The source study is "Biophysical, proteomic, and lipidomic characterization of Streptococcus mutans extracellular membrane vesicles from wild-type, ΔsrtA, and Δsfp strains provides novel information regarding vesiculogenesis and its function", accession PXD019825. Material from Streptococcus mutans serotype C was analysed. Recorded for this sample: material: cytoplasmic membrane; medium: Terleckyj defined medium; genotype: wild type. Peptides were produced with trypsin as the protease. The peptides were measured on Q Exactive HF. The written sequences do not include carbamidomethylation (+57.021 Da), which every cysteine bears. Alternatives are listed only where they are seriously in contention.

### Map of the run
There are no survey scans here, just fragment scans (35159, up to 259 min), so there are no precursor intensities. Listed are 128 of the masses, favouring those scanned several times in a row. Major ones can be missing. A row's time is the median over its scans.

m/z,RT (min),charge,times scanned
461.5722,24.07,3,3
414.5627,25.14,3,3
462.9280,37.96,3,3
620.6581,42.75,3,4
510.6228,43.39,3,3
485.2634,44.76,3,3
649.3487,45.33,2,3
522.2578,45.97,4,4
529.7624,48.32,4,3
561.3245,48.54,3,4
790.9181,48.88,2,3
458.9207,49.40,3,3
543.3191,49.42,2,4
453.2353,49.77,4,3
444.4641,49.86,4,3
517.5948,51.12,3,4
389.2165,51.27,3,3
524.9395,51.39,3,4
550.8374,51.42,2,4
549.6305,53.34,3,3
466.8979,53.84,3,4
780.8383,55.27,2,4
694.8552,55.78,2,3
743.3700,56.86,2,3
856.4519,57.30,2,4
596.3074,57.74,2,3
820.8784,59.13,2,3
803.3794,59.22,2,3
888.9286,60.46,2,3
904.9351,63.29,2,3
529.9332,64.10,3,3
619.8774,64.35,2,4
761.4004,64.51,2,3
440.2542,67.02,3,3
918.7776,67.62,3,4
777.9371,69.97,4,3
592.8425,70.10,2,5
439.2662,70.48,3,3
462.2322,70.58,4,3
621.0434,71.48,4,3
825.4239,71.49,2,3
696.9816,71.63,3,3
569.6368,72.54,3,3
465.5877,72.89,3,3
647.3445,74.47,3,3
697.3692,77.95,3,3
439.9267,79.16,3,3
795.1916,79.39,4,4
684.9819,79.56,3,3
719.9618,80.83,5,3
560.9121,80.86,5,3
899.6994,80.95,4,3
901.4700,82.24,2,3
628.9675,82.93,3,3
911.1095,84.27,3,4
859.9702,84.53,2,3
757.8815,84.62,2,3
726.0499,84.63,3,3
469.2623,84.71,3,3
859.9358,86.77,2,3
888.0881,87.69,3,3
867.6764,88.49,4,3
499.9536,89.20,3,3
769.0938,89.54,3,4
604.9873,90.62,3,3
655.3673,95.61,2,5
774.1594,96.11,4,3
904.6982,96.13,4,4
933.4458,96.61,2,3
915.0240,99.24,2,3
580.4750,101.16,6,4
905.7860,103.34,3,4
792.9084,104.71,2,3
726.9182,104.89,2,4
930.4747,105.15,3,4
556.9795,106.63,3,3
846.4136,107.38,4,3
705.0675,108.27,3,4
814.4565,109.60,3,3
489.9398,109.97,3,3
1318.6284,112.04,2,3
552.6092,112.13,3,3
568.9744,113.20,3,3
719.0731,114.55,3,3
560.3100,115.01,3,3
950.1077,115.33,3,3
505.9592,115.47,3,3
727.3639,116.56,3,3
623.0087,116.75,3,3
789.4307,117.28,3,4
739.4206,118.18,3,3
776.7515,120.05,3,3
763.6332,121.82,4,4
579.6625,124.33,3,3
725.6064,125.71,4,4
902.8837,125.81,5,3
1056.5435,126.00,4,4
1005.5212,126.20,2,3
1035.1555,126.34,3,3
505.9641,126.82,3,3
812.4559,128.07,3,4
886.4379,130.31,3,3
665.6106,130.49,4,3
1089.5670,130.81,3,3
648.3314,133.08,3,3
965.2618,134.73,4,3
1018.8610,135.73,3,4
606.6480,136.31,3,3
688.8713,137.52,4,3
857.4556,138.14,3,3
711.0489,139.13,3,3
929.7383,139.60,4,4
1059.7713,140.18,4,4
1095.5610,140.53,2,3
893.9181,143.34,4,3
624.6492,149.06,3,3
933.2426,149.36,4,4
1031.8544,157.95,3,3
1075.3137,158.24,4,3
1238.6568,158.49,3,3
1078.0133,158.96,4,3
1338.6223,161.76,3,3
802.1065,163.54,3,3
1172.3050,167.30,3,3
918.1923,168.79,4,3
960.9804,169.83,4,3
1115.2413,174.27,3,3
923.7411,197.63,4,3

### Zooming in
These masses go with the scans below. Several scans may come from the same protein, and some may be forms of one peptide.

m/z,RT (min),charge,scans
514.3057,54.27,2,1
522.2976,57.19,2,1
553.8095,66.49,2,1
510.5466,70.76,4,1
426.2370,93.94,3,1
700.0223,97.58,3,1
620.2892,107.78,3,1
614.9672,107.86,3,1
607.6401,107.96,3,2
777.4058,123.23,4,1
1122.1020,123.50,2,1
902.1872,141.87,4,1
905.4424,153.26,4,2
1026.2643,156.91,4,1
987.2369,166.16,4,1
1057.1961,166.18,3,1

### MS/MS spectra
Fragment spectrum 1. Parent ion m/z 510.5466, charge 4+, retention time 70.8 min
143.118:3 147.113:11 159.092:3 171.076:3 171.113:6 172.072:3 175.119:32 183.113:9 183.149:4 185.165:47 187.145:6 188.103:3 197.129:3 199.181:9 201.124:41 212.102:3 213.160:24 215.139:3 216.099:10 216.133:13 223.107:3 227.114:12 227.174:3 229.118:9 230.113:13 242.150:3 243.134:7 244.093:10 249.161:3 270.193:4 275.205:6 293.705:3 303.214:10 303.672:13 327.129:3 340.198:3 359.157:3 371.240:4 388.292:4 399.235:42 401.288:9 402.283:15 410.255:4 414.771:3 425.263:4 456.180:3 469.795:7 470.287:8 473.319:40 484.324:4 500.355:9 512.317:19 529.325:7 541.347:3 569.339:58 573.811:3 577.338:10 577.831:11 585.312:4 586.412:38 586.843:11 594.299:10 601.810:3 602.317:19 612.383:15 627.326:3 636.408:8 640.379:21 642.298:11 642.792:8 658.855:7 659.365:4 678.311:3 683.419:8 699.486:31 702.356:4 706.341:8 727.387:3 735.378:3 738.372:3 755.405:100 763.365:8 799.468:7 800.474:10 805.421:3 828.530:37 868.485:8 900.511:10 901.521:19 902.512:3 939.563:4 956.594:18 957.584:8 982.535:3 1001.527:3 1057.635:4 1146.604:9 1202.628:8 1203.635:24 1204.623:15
Identified fragments:
- y1 +R, 175.119
- y2 +K, 303.214
- y3 +V, 402.283
- y4 +A, 473.319
- y5++ +L, 293.705
- y6 +L, 699.486
- y7 +E, 828.530
- y7++, 414.771
- y8 +Q, 956.594
- y9 +T, 1057.635
- y9++, 529.325
- b2 +RL, 270.193
- b3 +E, 399.235
- b4 +L, 512.317
- b5 +G, 569.339
- b6 +A, 640.379
- b7 +D, 755.405
- b8 +L, 868.485
- b9 +N, 982.535
- b13++, 727.387
- y8-NH3, 939.563
- y8-H2O++, 469.795
- y8-NH3++, 470.287
- y10-H2O++, 577.338
- y10-NH3++, 577.831
- b7-NH3, 738.372
- a3, 371.240
- a4, 484.324
- a5, 541.347
- a6, 612.383
- internal LG-CO, 143.118
- internal LG, 171.113
- internal NT-CO, 188.103
- internal LL-CO, 199.181
- internal DL-CO, 201.124
- internal TQ-H2O, 212.102
- internal LE-CO, 215.139
- internal NT, 216.099
- internal LL, 227.174
- internal DL, 229.118
- internal TQ, 230.113
- internal LGA, 242.150
- internal LE, 243.134
- internal GAD, 244.093
- internal TQE, 359.157
Peptide call: RLELGADLNTQELLAVKR - 99%

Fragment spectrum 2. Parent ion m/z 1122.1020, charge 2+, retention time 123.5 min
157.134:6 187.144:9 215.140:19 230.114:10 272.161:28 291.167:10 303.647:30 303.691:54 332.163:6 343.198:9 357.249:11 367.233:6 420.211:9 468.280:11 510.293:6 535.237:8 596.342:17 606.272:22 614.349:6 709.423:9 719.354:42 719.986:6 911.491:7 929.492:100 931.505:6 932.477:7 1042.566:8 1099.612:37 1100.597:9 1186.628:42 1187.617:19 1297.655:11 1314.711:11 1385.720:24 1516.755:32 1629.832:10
Identified fragments:
- y3 +GSK, 291.167
- y4 +E, 420.211
- y5 +D, 535.237
- y6 +A, 606.272
- y7 +L, 719.354
- y9 +PI, 929.492
- y10 +L, 1042.566
- y11 +G, 1099.612
- y12 +S, 1186.628
- y14 +AQ, 1385.720
- y15 +M, 1516.755
- y16 +L, 1629.832
- b2 +TL, 215.140
- b3 +G, 272.161
- b6 +ITQ, 614.349
- b13, 1314.711
- y13-NH3, 1297.655
- b4-H2O, 367.233
- b5-H2O, 468.280
- b6-H2O, 596.342
- b7-H2O, 709.423
- b9-H2O, 911.491
- a2, 187.144
- internal TQ, 230.114
- internal ITQ, 343.198
- internal PILAD, 510.293
Peptide call: TLGITQLMAQSGLPILADEGSK - 99%

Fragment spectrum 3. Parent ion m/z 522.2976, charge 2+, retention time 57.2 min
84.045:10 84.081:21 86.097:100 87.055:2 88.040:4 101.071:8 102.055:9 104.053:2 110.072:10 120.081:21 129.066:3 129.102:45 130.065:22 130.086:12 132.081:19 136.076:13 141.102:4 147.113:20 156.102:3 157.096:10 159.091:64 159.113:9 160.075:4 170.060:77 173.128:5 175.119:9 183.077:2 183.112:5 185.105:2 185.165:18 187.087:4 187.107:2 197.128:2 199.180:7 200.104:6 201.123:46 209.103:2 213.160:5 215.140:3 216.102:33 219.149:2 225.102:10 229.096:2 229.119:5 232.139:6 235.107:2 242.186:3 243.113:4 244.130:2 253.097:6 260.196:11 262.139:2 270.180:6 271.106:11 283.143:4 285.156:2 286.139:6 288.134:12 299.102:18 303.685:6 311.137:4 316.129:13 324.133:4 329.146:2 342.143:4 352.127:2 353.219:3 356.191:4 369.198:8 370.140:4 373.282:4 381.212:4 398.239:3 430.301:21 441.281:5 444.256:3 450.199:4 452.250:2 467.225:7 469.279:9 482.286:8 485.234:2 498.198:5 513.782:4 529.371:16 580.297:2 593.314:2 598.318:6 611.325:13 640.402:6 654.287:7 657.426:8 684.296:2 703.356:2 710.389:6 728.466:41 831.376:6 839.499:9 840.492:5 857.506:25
Identified fragments:
- y1 +K, 147.113
- y2 +I, 260.196
- y3 +L, 373.282
- y4 +G, 430.301
- y5 +V, 529.371
- y6 +Q, 657.426
- y7 +A, 728.466
- y8 +E, 857.506
- b2 +WE, 316.129
- y1-H2O, 129.102
- y1-NH3, 130.086
- y2-H2O, 242.186
- y6-NH3, 640.402
- y8-H2O, 839.499
- b4-NH3, 498.198
- b6-NH3, 654.287
- a2, 288.134
- parent-NH3++, 513.782
- internal VGL, 270.180
- internal QVG, 285.156
- internal EAQ-H2O, 311.137
- internal EAQ, 329.146
- internal AQVG, 356.191
- internal QVGL, 398.239
- imm. E-H2O, 84.045
- imm. K-NH3, 84.081
- imm. L/I, 86.097
- imm. Q, 101.071
- imm. E, 102.055
- imm. W, 159.091
Peptide call: WEAQVGLIK - 99%
Likely interfering peptide: DLGVEIKDKDDFVEIHGR/4 at m/z 522.02, with y1 175.119, b2 229.119, y2 232.139, b3 286.139, y3 369.198, y4 482.286, y5 611.325, y6 710.389

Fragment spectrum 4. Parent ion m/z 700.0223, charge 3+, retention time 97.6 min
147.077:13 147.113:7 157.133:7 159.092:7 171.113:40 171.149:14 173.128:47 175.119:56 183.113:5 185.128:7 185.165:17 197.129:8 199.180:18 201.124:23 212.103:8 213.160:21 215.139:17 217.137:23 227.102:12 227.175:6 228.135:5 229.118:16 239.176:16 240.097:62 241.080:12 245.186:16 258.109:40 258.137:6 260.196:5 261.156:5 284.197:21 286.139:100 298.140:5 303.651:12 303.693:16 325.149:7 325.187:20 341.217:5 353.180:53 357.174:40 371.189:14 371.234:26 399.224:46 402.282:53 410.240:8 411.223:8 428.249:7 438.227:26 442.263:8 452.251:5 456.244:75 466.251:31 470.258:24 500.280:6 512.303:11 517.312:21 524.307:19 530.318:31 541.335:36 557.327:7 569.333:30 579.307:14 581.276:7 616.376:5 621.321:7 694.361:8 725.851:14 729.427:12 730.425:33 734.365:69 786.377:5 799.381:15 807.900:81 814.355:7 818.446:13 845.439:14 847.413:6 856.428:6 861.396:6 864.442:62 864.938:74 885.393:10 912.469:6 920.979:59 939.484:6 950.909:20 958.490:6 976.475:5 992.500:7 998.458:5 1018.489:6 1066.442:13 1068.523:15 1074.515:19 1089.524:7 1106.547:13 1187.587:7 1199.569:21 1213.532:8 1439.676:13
Identified fragments:
- y1 +R, 175.119
- y3 +KV, 402.282
- y4 +D, 517.312
- y5 +V, 616.376
- y6 +N, 730.425
- y7 +D, 845.439
- y12++, 734.365
- y13++ +F, 807.900
- y14++ +I, 864.442
- y15++ +L, 920.979
- b2 +EQ, 258.109
- b3 +L, 371.189
- b8, 992.500
- b9 +N, 1106.547
- y4-NH3, 500.280
- y12-NH3++, 725.851
- y13-NH3++, 799.381
- y15-NH3++, 912.469
- b2-H2O, 240.097
- b2-NH3, 241.080
- b3-H2O, 353.180
- b7-H2O, 861.396
- b9-NH3, 1089.524
- internal VDKV, 442.263
- y14++ isotope, 864.938
Peptide call: EQLIFPEINFDNVDKVR, carrying a sodium ion in place of a proton (+21.982 Da) at an undetermined site - 90%

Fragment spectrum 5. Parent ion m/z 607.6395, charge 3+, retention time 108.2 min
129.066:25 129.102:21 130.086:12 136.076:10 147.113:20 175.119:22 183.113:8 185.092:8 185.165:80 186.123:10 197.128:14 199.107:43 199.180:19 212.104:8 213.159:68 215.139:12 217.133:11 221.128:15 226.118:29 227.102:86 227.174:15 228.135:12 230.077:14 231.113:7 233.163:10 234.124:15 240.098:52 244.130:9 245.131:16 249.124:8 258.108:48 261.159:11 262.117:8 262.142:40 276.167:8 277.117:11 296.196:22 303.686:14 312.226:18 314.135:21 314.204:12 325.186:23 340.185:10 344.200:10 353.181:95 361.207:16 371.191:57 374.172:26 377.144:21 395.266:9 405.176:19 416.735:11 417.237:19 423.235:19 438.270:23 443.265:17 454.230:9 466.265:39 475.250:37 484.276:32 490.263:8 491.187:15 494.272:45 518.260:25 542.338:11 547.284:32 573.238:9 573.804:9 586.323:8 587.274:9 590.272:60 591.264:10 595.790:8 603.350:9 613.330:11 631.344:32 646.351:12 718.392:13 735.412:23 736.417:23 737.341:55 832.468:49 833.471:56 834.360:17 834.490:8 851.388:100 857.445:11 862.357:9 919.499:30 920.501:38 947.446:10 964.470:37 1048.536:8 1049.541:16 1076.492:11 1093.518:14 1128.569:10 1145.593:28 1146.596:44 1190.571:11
Compared with scan 4, this peptide measures about 277.15 Da lighter. Recurring here: scan 4's b2 and b3. Shifted by that mass, divided by the ion's charge: scan 4's y12++ to 595.790 (y10++ here).
Identified fragments:
- y1 +K, 147.113
- y2 +D, 262.142
- y3 +V, 361.207
- y4 +N, 475.250
- y5 +D, 590.272
- y6 +F, 737.341
- y7 +N, 851.388
- y8 +I, 964.470
- y9 +E, 1093.518
- y10 +P, 1190.571
- y10++, 595.790
- b2 +EQ, 258.108
- b3 +L, 371.191
- b4 +I, 484.276
- b5 +F, 631.344
- b7 +PE, 857.445
- y1-H2O, 129.102
- y1-NH3, 130.086
- y2-H2O, 244.130
- y7-NH3, 834.360
- y8-NH3, 947.446
- y9-NH3, 1076.492
- y10-NH3++, 587.274
- b2-H2O, 240.098
- b3-H2O, 353.181
- b4-H2O, 466.265
- b5-H2O, 613.330
- a5, 603.350
- internal PEI, 340.185
- internal FPE, 374.172
- internal NFD, 377.144
- internal PEIN, 454.230
- internal NFDN, 491.187
Peptide call: EQLIFPEINFDNVDK - 99%

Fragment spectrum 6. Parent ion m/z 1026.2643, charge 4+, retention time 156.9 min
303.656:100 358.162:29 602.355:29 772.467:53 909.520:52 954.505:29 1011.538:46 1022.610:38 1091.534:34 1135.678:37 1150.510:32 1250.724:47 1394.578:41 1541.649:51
Identified fragments:
- y6, 602.355
- y8 +GI, 772.467
- y9 +H, 909.520
- y10 +I, 1022.610
- y11 +I, 1135.678
- y12 +D, 1250.724
- y18++, 954.505
- b9, 1150.510
- b11 +DE, 1394.578
- b12 +F, 1541.649
- internal ELD, 358.162
Peptide call: RYEEAMQELDEFIDQALLNNMAQVDIIHGIGTGVIR - 90%

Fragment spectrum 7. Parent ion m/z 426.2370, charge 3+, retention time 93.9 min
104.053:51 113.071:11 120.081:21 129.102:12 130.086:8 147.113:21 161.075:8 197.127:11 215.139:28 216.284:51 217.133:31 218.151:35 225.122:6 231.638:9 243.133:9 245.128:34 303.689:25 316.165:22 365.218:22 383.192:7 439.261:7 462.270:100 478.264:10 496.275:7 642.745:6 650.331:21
Identified fragments:
- y1 +K, 147.113
- y2 +A, 218.151
- y3 +F, 365.218
- y4 +P, 462.270
- y4++, 231.638
- y6 +GM, 650.331
- b2 +EL, 243.133
- y1-H2O, 129.102
- y1-NH3, 130.086
- b2-H2O, 225.122
- b5-H2O, 496.275
- a2, 215.139
- internal PF-CO, 217.133
- internal PF, 245.128
- internal PFA, 316.165
- imm. M, 104.053
- imm. F, 120.081
Peptide call: ELLTGLGMPFAK - 99%

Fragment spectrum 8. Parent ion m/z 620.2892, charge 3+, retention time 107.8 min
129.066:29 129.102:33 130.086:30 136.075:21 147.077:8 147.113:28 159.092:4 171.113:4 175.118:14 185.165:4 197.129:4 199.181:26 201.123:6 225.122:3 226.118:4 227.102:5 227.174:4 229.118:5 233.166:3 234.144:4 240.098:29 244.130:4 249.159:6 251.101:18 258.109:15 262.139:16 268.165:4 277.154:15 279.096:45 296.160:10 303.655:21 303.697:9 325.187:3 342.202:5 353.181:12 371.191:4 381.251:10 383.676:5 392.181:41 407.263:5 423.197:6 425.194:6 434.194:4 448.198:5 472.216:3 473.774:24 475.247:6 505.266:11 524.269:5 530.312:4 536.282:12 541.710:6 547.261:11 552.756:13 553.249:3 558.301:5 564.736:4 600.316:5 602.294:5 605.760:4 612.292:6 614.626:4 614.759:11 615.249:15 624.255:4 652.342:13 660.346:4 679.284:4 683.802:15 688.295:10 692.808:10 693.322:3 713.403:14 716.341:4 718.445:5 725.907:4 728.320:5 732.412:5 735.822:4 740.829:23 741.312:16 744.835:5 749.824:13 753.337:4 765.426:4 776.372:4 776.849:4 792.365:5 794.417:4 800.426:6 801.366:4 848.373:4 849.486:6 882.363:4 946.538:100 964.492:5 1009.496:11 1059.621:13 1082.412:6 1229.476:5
Against scan 5, the neutral mass is about 37.95 Da heavier. Recurring here: that scan's b2, b3, y1, y2 and y4. Moved by the same mass, divided by the ion's charge: scan 5's y10++ to 614.759.
Identified fragments:
- y1 +K, 147.113
- y2 +D, 262.139
- y4 +NV, 475.247
- y10++, 614.759
- y11++ +F, 688.295
- y12++ +I, 744.835
- y13++ +L, 801.366
- b2 +EQ, 258.109
- b3 +L, 371.191
- y1-H2O, 129.102
- y1-NH3, 130.086
- y2-H2O, 244.130
- y10-H2O++, 605.760
- y11-H2O++, 679.284
- y12-H2O++, 735.822
- y13-H2O++, 792.365
- b2-H2O, 240.098
- b3-H2O, 353.181
Peptide call: EQLIFPEINFDNVDK with a calcium ion in place of two protons (+37.947 Da); the site is not settled - 90%

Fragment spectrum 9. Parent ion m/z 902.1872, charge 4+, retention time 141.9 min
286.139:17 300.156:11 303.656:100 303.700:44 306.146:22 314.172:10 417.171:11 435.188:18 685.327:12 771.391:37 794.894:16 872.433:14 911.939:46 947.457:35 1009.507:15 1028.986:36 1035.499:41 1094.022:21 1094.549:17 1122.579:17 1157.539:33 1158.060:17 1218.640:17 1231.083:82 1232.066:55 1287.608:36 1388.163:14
Identified fragments:
- y14++, 794.894
- y16++ +SF, 911.939
- y17++ +A, 947.457
- y18++ +Y, 1028.986
- y20++ +QE, 1157.539
- y21++ +F, 1231.083
- y22++ +I, 1287.608
- b3 +SFA, 306.146
- b4 +E, 435.188
- b4-H2O, 417.171
- internal ADV, 286.139
- internal IAD, 300.156
- internal AEI, 314.172
Peptide call: SFAEIADVAQIFQEYASFGFGHSQDISESLRR - 90%

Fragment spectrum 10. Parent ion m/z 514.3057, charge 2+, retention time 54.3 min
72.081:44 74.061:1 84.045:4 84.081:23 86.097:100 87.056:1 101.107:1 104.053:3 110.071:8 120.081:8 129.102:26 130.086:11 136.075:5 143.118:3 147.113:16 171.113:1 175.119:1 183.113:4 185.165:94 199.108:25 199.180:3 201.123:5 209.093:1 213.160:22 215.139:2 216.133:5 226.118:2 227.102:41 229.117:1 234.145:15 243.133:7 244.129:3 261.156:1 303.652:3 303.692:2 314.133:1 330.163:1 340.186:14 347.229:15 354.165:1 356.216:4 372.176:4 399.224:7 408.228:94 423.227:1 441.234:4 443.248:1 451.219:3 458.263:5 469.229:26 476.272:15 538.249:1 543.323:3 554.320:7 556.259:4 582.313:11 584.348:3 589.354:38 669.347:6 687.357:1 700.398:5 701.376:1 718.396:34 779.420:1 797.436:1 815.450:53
Identified fragments:
- y1 +K, 147.113
- y2 +S, 234.145
- y3 +L, 347.229
- y4 +E, 476.272
- y5 +I, 589.354
- y6 +E, 718.396
- y7 +P, 815.450
- y7++, 408.228
- b2 +LV, 213.160
- y1-H2O, 129.102
- y1-NH3, 130.086
- y2-H2O, 216.133
- y4-H2O, 458.263
- y6-NH3, 701.376
- y7-H2O, 797.436
- y7-H2O++, 399.224
- a2, 185.165
- internal LS-H2O, 183.113
- internal PE-CO, 199.108
- internal LS, 201.123
- internal PE-H2O, 209.093
- internal EI-CO, 215.139
- internal PE, 227.102
- internal EI, 243.133
- internal ELS, 330.163
- internal PEI, 340.186
- internal EIE-H2O, 354.165
- internal IEL, 356.216
- internal EIE, 372.176
- internal IELS, 443.248
- internal PEIE, 469.229
- internal PEIEL, 582.313
- internal PEIELS, 669.347
- imm. V, 72.081
- imm. E-H2O, 84.045
- imm. K-NH3, 84.081
- imm. L/I, 86.097
- imm. K, 101.107
Peptide call: LVPEIELSK - 99%

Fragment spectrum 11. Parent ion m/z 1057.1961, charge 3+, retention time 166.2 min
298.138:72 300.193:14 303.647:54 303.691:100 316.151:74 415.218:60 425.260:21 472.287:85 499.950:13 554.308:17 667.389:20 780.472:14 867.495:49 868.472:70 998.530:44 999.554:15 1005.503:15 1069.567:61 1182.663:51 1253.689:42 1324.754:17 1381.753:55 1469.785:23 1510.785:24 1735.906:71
Identified fragments:
- y3 +HLR, 425.260
- y4 +E, 554.308
- y5 +L, 667.389
- y6 +I, 780.472
- y7 +S, 867.495
- y8 +M, 998.530
- y9 +A, 1069.567
- y10 +L, 1182.663
- y11 +A, 1253.689
- y12 +A, 1324.754
- y13 +G, 1381.753
- y14 +E, 1510.785
- y16 +PQ, 1735.906
- y16++, 868.472
- b3 +DSL, 316.151
- b4 +V, 415.218
- b3-H2O, 298.138
- internal SLV, 300.193
Peptide call: DSLVLFDELGAGTDPQEGAALAMSILEHLR with an M+1 precursor - 95%

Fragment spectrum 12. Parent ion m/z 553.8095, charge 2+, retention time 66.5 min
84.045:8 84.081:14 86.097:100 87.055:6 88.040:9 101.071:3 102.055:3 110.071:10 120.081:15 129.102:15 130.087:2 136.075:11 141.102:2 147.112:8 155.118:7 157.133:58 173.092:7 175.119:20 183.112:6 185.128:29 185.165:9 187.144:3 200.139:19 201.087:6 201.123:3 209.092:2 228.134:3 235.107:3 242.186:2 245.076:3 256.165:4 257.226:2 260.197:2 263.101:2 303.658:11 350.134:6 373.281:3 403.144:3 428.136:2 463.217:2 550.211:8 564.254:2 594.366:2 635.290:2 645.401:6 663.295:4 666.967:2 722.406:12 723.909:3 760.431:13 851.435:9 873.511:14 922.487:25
Identified fragments:
- y1 +K, 147.112
- y2 +L, 260.197
- y3 +I, 373.281
- y6 +SDF, 722.406
- y8 +AE, 922.487
- b2 +AL, 185.128
- b3 +A, 256.165
- y1-H2O, 129.102
- y1-NH3, 130.087
- y2-H2O, 242.186
- a2, 157.133
- internal AE-CO, 173.092
- internal AE, 201.087
- internal DF-CO, 235.107
- internal DF, 263.101
- internal SDF, 350.134
- internal AESD, 403.144
- internal SDFI, 463.217
- imm. E-H2O, 84.045
- imm. K-NH3, 84.081
- imm. L/I, 86.097
- imm. D, 88.040
- imm. E, 102.055
- imm. F, 120.081
Peptide call: ALAESDFILK - 99%

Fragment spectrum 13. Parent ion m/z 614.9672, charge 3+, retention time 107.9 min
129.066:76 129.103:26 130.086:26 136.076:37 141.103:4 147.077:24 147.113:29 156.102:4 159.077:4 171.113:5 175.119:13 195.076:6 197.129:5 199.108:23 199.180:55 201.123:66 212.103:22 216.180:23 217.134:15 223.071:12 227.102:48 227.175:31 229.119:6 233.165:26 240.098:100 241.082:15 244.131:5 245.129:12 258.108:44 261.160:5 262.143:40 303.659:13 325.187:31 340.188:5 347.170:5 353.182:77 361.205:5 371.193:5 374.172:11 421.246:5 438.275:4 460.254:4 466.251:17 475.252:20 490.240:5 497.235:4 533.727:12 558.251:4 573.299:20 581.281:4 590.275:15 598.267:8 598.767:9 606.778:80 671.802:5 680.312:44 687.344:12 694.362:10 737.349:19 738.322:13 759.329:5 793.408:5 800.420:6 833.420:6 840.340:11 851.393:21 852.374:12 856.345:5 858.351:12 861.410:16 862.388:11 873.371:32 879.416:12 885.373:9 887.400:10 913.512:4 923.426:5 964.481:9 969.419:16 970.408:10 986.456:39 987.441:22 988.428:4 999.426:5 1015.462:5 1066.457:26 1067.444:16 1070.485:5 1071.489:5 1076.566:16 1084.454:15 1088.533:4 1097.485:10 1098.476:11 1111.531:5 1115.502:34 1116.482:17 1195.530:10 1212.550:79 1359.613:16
Compared with scan 5, the neutral mass is about 21.98 Da heavier. Shared peaks include that scan's y1, y2, y3, y4, y5, y6, y7 and y8. Moved by the same mass, divided by the ion's charge: that scan's b7 to 879.416, y9 to 1115.502, y10 to 1212.550, y10++ to 606.778.
Identified fragments:
- y1 +K, 147.113
- y2 +D, 262.143
- y3 +V, 361.205
- y4 +N, 475.252
- y5 +D, 590.275
- y6 +F, 737.349
- y7 +N, 851.393
- y8 +I, 964.481
- y9 +E[+21.9819], 1115.502
- y9++, 558.251
- y10 +P, 1212.550
- y10++, 606.778
- y11 +F, 1359.613
- y11++, 680.312
- y13++ +LI, 793.408
- b2 +EQ, 258.108
- b3 +L, 371.193
- b7, 879.416
- y1-H2O, 129.103
- y1-NH3, 130.086
- y2-H2O, 244.131
- y9-H2O, 1097.485
- y9-NH3, 1098.476
- y10-NH3, 1195.530
- y10-NH3++, 598.267
- y11-NH3++, 671.802
- b2-H2O, 240.098
- b2-NH3, 241.082
- b3-H2O, 353.182
- b7-H2O, 861.410
- b7-NH3, 862.388
- b9-H2O, 1088.533
- internal LI-CO, 199.180
- internal FP-CO, 217.134
- internal LI, 227.175
- internal IF-CO, 233.165
- internal FP, 245.129
- internal IF, 261.160
- y10-NH3++ isotope, 598.767
Peptide call: EQLIFPEINFDNVDK with a sodium ion in place of a proton (+21.982 Da); the site is not settled - 90%

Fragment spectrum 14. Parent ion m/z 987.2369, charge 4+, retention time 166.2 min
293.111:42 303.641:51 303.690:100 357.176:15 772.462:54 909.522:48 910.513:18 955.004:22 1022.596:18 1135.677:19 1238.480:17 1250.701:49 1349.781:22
Compared with scan 6, this peptide measures about 156.11 Da lighter. Shared peaks include scan 6's y8, y9, y10, y11 and y12. Shifted by that mass: scan 6's b11 to 1238.480 (b10 here).
Identified fragments:
- y8, 772.462
- y9 +H, 909.522
- y10 +I, 1022.596
- y11 +I, 1135.677
- y12 +D, 1250.701
- y13 +V, 1349.781
- b2 +YE, 293.111
- b10, 1238.480
- internal IDQ, 357.176
Peptide call: YEEAMQELDEFIDQALLNNMAQVDIIHGIGTGVIR - 60%

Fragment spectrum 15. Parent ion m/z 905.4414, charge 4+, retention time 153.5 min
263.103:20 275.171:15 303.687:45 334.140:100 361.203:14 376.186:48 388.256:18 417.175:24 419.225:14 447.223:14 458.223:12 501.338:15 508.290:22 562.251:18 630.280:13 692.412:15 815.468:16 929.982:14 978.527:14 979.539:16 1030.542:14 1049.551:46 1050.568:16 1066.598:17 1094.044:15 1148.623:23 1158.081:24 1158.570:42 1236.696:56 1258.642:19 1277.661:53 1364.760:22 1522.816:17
Identified fragments:
- y2 +QK, 275.171
- y3 +L, 388.256
- y4 +I, 501.338
- y13, 1522.816
- y20++, 1158.081
- b3 +DIF, 376.186
- b4 +A, 447.223
- b5 +D, 562.251
- a4, 419.225
- internal FAD, 334.140
- internal EQSI, 458.223
Peptide call: DIFADIGDEQSIEQSLSTFSSHMTHIVEILQK - 90%

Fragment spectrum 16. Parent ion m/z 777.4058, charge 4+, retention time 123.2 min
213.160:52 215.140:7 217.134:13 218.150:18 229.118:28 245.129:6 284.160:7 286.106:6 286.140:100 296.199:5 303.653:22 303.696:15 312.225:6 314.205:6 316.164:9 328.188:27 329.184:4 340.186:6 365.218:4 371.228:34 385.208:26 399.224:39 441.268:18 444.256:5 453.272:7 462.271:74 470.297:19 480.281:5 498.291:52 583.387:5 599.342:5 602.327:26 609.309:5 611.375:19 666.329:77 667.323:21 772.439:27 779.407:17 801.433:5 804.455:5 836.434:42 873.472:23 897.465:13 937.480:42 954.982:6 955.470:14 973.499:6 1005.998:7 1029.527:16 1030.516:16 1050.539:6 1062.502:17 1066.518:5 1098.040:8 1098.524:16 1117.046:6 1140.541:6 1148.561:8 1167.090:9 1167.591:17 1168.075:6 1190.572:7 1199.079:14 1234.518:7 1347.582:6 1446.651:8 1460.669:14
Compared with scan 7, the neutral mass is about 1829.90 Da heavier. Shared peaks include scan 7's y2, y3 and y4.
Identified fragments:
- y2 +AK, 218.150
- y3 +F, 365.218
- y4 +P, 462.271
- y5 +M[+15.9949], 609.309
- y6 +G, 666.329
- y7 +L, 779.407
- y8 +G, 836.434
- y9 +T, 937.480
- y16++, 897.465
- y17++ +D, 954.982
- y20++ +ANT, 1098.040
- y21++ +T, 1148.561
- y22++ +T, 1199.079
- b3 +GLD, 286.140
- b4 +I, 399.224
- b5 +V, 498.291
- b6 +I, 611.375
- y6-CH4SO, 602.327
- y8-CH4SO, 772.439
- y22-CH4SO++, 1167.090
- y22-NH3++, 1190.572
- b5-H2O, 480.281
- a4, 371.228
- a5, 470.297
- internal IV, 213.160
- internal LT, 215.140
- internal PF-CO, 217.134
- internal LD, 229.118
- internal PF, 245.129
- internal IVT-H2O, 296.199
- internal VIV, 312.225
- internal IVT, 314.205
- internal PFA, 316.164
- internal DIV, 328.188
- internal TGLG, 329.184
- internal LDIV, 441.268
- y22-CH4SO++ isotope, 1167.591
Peptide call: GLDIVIVTTANTDEESRELLTGLGM[+15.9949]PFAK - 99%

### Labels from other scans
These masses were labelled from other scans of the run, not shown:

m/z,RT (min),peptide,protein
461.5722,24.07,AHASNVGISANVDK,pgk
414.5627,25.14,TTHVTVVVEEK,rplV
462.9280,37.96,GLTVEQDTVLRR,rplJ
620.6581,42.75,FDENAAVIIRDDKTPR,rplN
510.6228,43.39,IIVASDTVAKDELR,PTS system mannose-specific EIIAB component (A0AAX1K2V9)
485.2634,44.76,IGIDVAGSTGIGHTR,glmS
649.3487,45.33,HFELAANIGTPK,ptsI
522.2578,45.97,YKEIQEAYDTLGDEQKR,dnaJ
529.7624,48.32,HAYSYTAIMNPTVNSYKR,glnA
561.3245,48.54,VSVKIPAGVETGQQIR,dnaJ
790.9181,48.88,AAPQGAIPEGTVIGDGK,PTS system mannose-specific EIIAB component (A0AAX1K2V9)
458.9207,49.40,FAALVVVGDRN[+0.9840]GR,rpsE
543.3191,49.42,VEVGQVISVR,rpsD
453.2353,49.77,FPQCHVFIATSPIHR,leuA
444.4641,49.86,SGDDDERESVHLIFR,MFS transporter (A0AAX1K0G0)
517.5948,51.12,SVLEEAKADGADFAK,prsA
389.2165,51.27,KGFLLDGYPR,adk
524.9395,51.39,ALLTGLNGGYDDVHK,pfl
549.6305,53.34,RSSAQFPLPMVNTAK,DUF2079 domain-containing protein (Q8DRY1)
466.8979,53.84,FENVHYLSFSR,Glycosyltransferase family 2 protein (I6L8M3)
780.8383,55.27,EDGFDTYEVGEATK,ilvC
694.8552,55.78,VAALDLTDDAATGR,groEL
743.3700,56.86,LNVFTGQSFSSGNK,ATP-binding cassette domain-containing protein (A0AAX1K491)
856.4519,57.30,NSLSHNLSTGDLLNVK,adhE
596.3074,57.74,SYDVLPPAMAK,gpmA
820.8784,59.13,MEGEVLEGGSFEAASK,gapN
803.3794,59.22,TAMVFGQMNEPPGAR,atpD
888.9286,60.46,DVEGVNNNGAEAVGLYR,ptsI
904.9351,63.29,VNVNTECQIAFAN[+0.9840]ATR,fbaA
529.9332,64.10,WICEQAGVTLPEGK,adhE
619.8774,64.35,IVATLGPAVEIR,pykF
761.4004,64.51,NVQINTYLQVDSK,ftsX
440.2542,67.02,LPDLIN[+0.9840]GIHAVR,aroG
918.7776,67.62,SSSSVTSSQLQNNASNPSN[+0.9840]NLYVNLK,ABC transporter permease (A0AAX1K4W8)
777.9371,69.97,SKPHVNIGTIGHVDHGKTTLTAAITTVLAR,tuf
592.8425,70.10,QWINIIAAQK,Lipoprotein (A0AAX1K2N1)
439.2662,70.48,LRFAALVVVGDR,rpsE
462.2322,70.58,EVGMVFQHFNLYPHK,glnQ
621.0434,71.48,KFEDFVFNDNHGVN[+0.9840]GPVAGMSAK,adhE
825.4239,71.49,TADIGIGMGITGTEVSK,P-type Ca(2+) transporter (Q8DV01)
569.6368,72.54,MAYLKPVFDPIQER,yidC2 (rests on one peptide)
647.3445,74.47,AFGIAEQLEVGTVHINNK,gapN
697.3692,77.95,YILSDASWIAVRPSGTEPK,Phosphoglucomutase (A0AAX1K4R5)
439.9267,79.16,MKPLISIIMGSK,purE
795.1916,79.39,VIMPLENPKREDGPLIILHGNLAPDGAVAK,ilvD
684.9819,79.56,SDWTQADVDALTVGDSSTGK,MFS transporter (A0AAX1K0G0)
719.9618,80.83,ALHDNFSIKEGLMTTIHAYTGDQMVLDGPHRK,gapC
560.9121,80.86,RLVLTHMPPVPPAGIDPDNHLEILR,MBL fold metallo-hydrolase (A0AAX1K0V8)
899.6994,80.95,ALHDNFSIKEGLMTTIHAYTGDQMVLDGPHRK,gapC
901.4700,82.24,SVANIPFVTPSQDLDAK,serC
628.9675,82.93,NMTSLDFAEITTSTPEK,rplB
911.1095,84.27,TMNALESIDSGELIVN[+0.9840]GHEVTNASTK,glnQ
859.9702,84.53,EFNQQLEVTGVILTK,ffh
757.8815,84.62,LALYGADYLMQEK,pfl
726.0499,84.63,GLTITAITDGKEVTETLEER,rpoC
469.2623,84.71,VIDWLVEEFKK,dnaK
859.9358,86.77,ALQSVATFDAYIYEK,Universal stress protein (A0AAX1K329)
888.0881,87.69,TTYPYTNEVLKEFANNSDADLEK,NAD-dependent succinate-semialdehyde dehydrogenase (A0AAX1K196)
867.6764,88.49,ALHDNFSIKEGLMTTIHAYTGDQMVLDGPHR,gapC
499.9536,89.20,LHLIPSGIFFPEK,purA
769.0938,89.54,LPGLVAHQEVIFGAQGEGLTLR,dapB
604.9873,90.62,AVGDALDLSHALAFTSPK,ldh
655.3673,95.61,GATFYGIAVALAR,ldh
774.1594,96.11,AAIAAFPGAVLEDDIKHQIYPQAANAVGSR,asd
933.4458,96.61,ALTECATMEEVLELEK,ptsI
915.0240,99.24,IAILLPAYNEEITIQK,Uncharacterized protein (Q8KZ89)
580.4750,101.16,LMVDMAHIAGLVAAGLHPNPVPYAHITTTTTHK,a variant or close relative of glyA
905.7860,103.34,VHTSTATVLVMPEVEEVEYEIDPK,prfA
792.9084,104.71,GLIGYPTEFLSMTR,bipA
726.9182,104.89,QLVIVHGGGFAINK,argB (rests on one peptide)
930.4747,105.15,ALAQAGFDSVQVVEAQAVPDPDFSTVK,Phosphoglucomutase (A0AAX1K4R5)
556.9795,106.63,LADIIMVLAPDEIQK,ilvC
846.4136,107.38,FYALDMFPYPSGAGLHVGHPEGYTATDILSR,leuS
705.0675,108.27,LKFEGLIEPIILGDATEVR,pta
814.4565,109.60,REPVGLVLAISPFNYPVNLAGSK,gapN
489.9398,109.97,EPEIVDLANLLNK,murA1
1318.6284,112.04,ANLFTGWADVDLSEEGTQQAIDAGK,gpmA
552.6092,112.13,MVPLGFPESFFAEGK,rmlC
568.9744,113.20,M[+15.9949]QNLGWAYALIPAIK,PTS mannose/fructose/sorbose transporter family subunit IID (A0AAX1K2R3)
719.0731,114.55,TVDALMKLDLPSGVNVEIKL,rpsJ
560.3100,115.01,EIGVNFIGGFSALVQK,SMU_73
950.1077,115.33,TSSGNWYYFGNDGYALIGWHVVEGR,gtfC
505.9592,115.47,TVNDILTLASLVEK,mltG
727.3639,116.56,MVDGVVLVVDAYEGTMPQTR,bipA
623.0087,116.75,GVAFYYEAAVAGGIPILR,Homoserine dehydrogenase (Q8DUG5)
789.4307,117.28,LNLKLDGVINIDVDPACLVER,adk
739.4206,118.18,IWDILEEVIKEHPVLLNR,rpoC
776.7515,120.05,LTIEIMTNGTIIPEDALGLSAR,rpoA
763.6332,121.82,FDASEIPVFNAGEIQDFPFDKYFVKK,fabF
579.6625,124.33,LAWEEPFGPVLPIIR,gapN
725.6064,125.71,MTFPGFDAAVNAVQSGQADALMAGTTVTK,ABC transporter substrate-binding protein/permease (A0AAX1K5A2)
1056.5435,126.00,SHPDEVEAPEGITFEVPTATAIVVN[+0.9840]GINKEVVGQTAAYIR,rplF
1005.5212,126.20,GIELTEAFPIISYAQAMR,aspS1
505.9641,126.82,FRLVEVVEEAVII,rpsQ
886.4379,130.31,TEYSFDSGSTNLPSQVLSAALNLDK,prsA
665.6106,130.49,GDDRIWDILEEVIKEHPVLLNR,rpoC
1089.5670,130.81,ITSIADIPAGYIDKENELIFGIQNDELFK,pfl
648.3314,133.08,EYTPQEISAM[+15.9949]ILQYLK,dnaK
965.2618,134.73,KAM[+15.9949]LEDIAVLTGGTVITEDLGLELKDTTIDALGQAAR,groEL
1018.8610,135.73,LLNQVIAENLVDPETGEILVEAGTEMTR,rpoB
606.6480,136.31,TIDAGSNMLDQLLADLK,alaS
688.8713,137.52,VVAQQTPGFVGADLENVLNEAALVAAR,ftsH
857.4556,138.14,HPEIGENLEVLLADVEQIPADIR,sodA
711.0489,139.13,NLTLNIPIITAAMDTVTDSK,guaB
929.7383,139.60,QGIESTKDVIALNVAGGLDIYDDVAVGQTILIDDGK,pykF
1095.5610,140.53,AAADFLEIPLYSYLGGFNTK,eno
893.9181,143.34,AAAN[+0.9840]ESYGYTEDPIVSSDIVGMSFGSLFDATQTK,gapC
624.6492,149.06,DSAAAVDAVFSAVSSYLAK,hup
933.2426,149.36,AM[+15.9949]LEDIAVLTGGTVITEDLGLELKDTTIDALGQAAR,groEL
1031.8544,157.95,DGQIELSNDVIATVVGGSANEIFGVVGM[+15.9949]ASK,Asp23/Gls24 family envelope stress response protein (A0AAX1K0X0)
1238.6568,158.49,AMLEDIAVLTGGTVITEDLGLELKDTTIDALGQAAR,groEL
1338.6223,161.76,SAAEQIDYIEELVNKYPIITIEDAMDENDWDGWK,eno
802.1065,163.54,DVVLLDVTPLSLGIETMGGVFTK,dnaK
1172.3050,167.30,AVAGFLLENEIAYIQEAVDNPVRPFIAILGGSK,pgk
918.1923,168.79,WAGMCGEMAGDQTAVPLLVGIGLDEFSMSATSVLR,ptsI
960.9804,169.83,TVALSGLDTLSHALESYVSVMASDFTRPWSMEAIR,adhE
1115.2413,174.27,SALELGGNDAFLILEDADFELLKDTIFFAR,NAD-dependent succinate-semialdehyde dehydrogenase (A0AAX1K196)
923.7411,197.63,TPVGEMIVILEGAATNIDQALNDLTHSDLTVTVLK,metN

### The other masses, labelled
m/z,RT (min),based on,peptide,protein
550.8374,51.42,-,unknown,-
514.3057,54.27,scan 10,LVPEIELSK,mutS2
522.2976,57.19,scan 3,WEAQVGLIK,mutS2
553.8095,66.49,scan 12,ALAESDFILK,mutS2
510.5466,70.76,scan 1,RLELGADLNTQELLAVKR,mutS2
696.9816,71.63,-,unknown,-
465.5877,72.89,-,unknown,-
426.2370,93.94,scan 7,ELLTGLGMPFAK,rplE
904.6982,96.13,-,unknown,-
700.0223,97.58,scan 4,EQLIFPEINFDNVDKVR + a sodium ion in place of a proton (+21.982 Da) (site open),rplE
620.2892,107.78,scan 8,EQLIFPEINFDNVDK with a calcium ion in place of two protons (+37.947 Da) (unlocalised),rplE
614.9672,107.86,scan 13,"EQLIFPEINFDNVDK and a sodium ion in place of a proton (+21.982 Da), position not fixed by the fragments",rplE
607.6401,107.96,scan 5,EQLIFPEINFDNVDK,rplE
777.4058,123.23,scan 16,GLDIVIVTTANTDEESRELLTGLGM[+15.9949]PFAK,rplE
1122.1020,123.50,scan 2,TLGITQLMAQSGLPILADEGSK,mutS2
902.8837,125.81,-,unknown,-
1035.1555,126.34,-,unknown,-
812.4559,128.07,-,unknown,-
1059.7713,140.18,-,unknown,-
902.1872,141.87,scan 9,SFAEIADVAQIFQEYASFGFGHSQDISESLRR,mutS2
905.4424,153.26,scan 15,DIFADIGDEQSIEQSLSTFSSHMTHIVEILQK,mutS2
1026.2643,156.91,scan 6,RYEEAMQELDEFIDQALLNNMAQVDIIHGIGTGVIR,mutS2
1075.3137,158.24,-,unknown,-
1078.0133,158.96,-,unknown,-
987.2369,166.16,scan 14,YEEAMQELDEFIDQALLNNMAQVDIIHGIGTGVIR (uncertain),"mutS2, if the peptide is right"
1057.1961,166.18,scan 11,DSLVLFDELGAGTDPQEGAALAMSILEHLR with an M+1 precursor,mutS2

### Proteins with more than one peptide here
- Scans 1, 2, 3, 6, 9, 10, 11, 12 and 15: 9 peptides of Endonuclease MutS2 (mutS2, Q8DSD1). These scans cover residues 46-94, 340-361, 367-398, 402-431, 575-584, 607-615, 654-662 and 707-742 of its 776 residues. Scan 14 may belong here too.
- Scans 4, 5, 7, 8, 13 and 16: 4 peptides of Large ribosomal subunit protein uL5 (rplE, Q8DS25). These scans cover residues 135-180 of its 180 residues.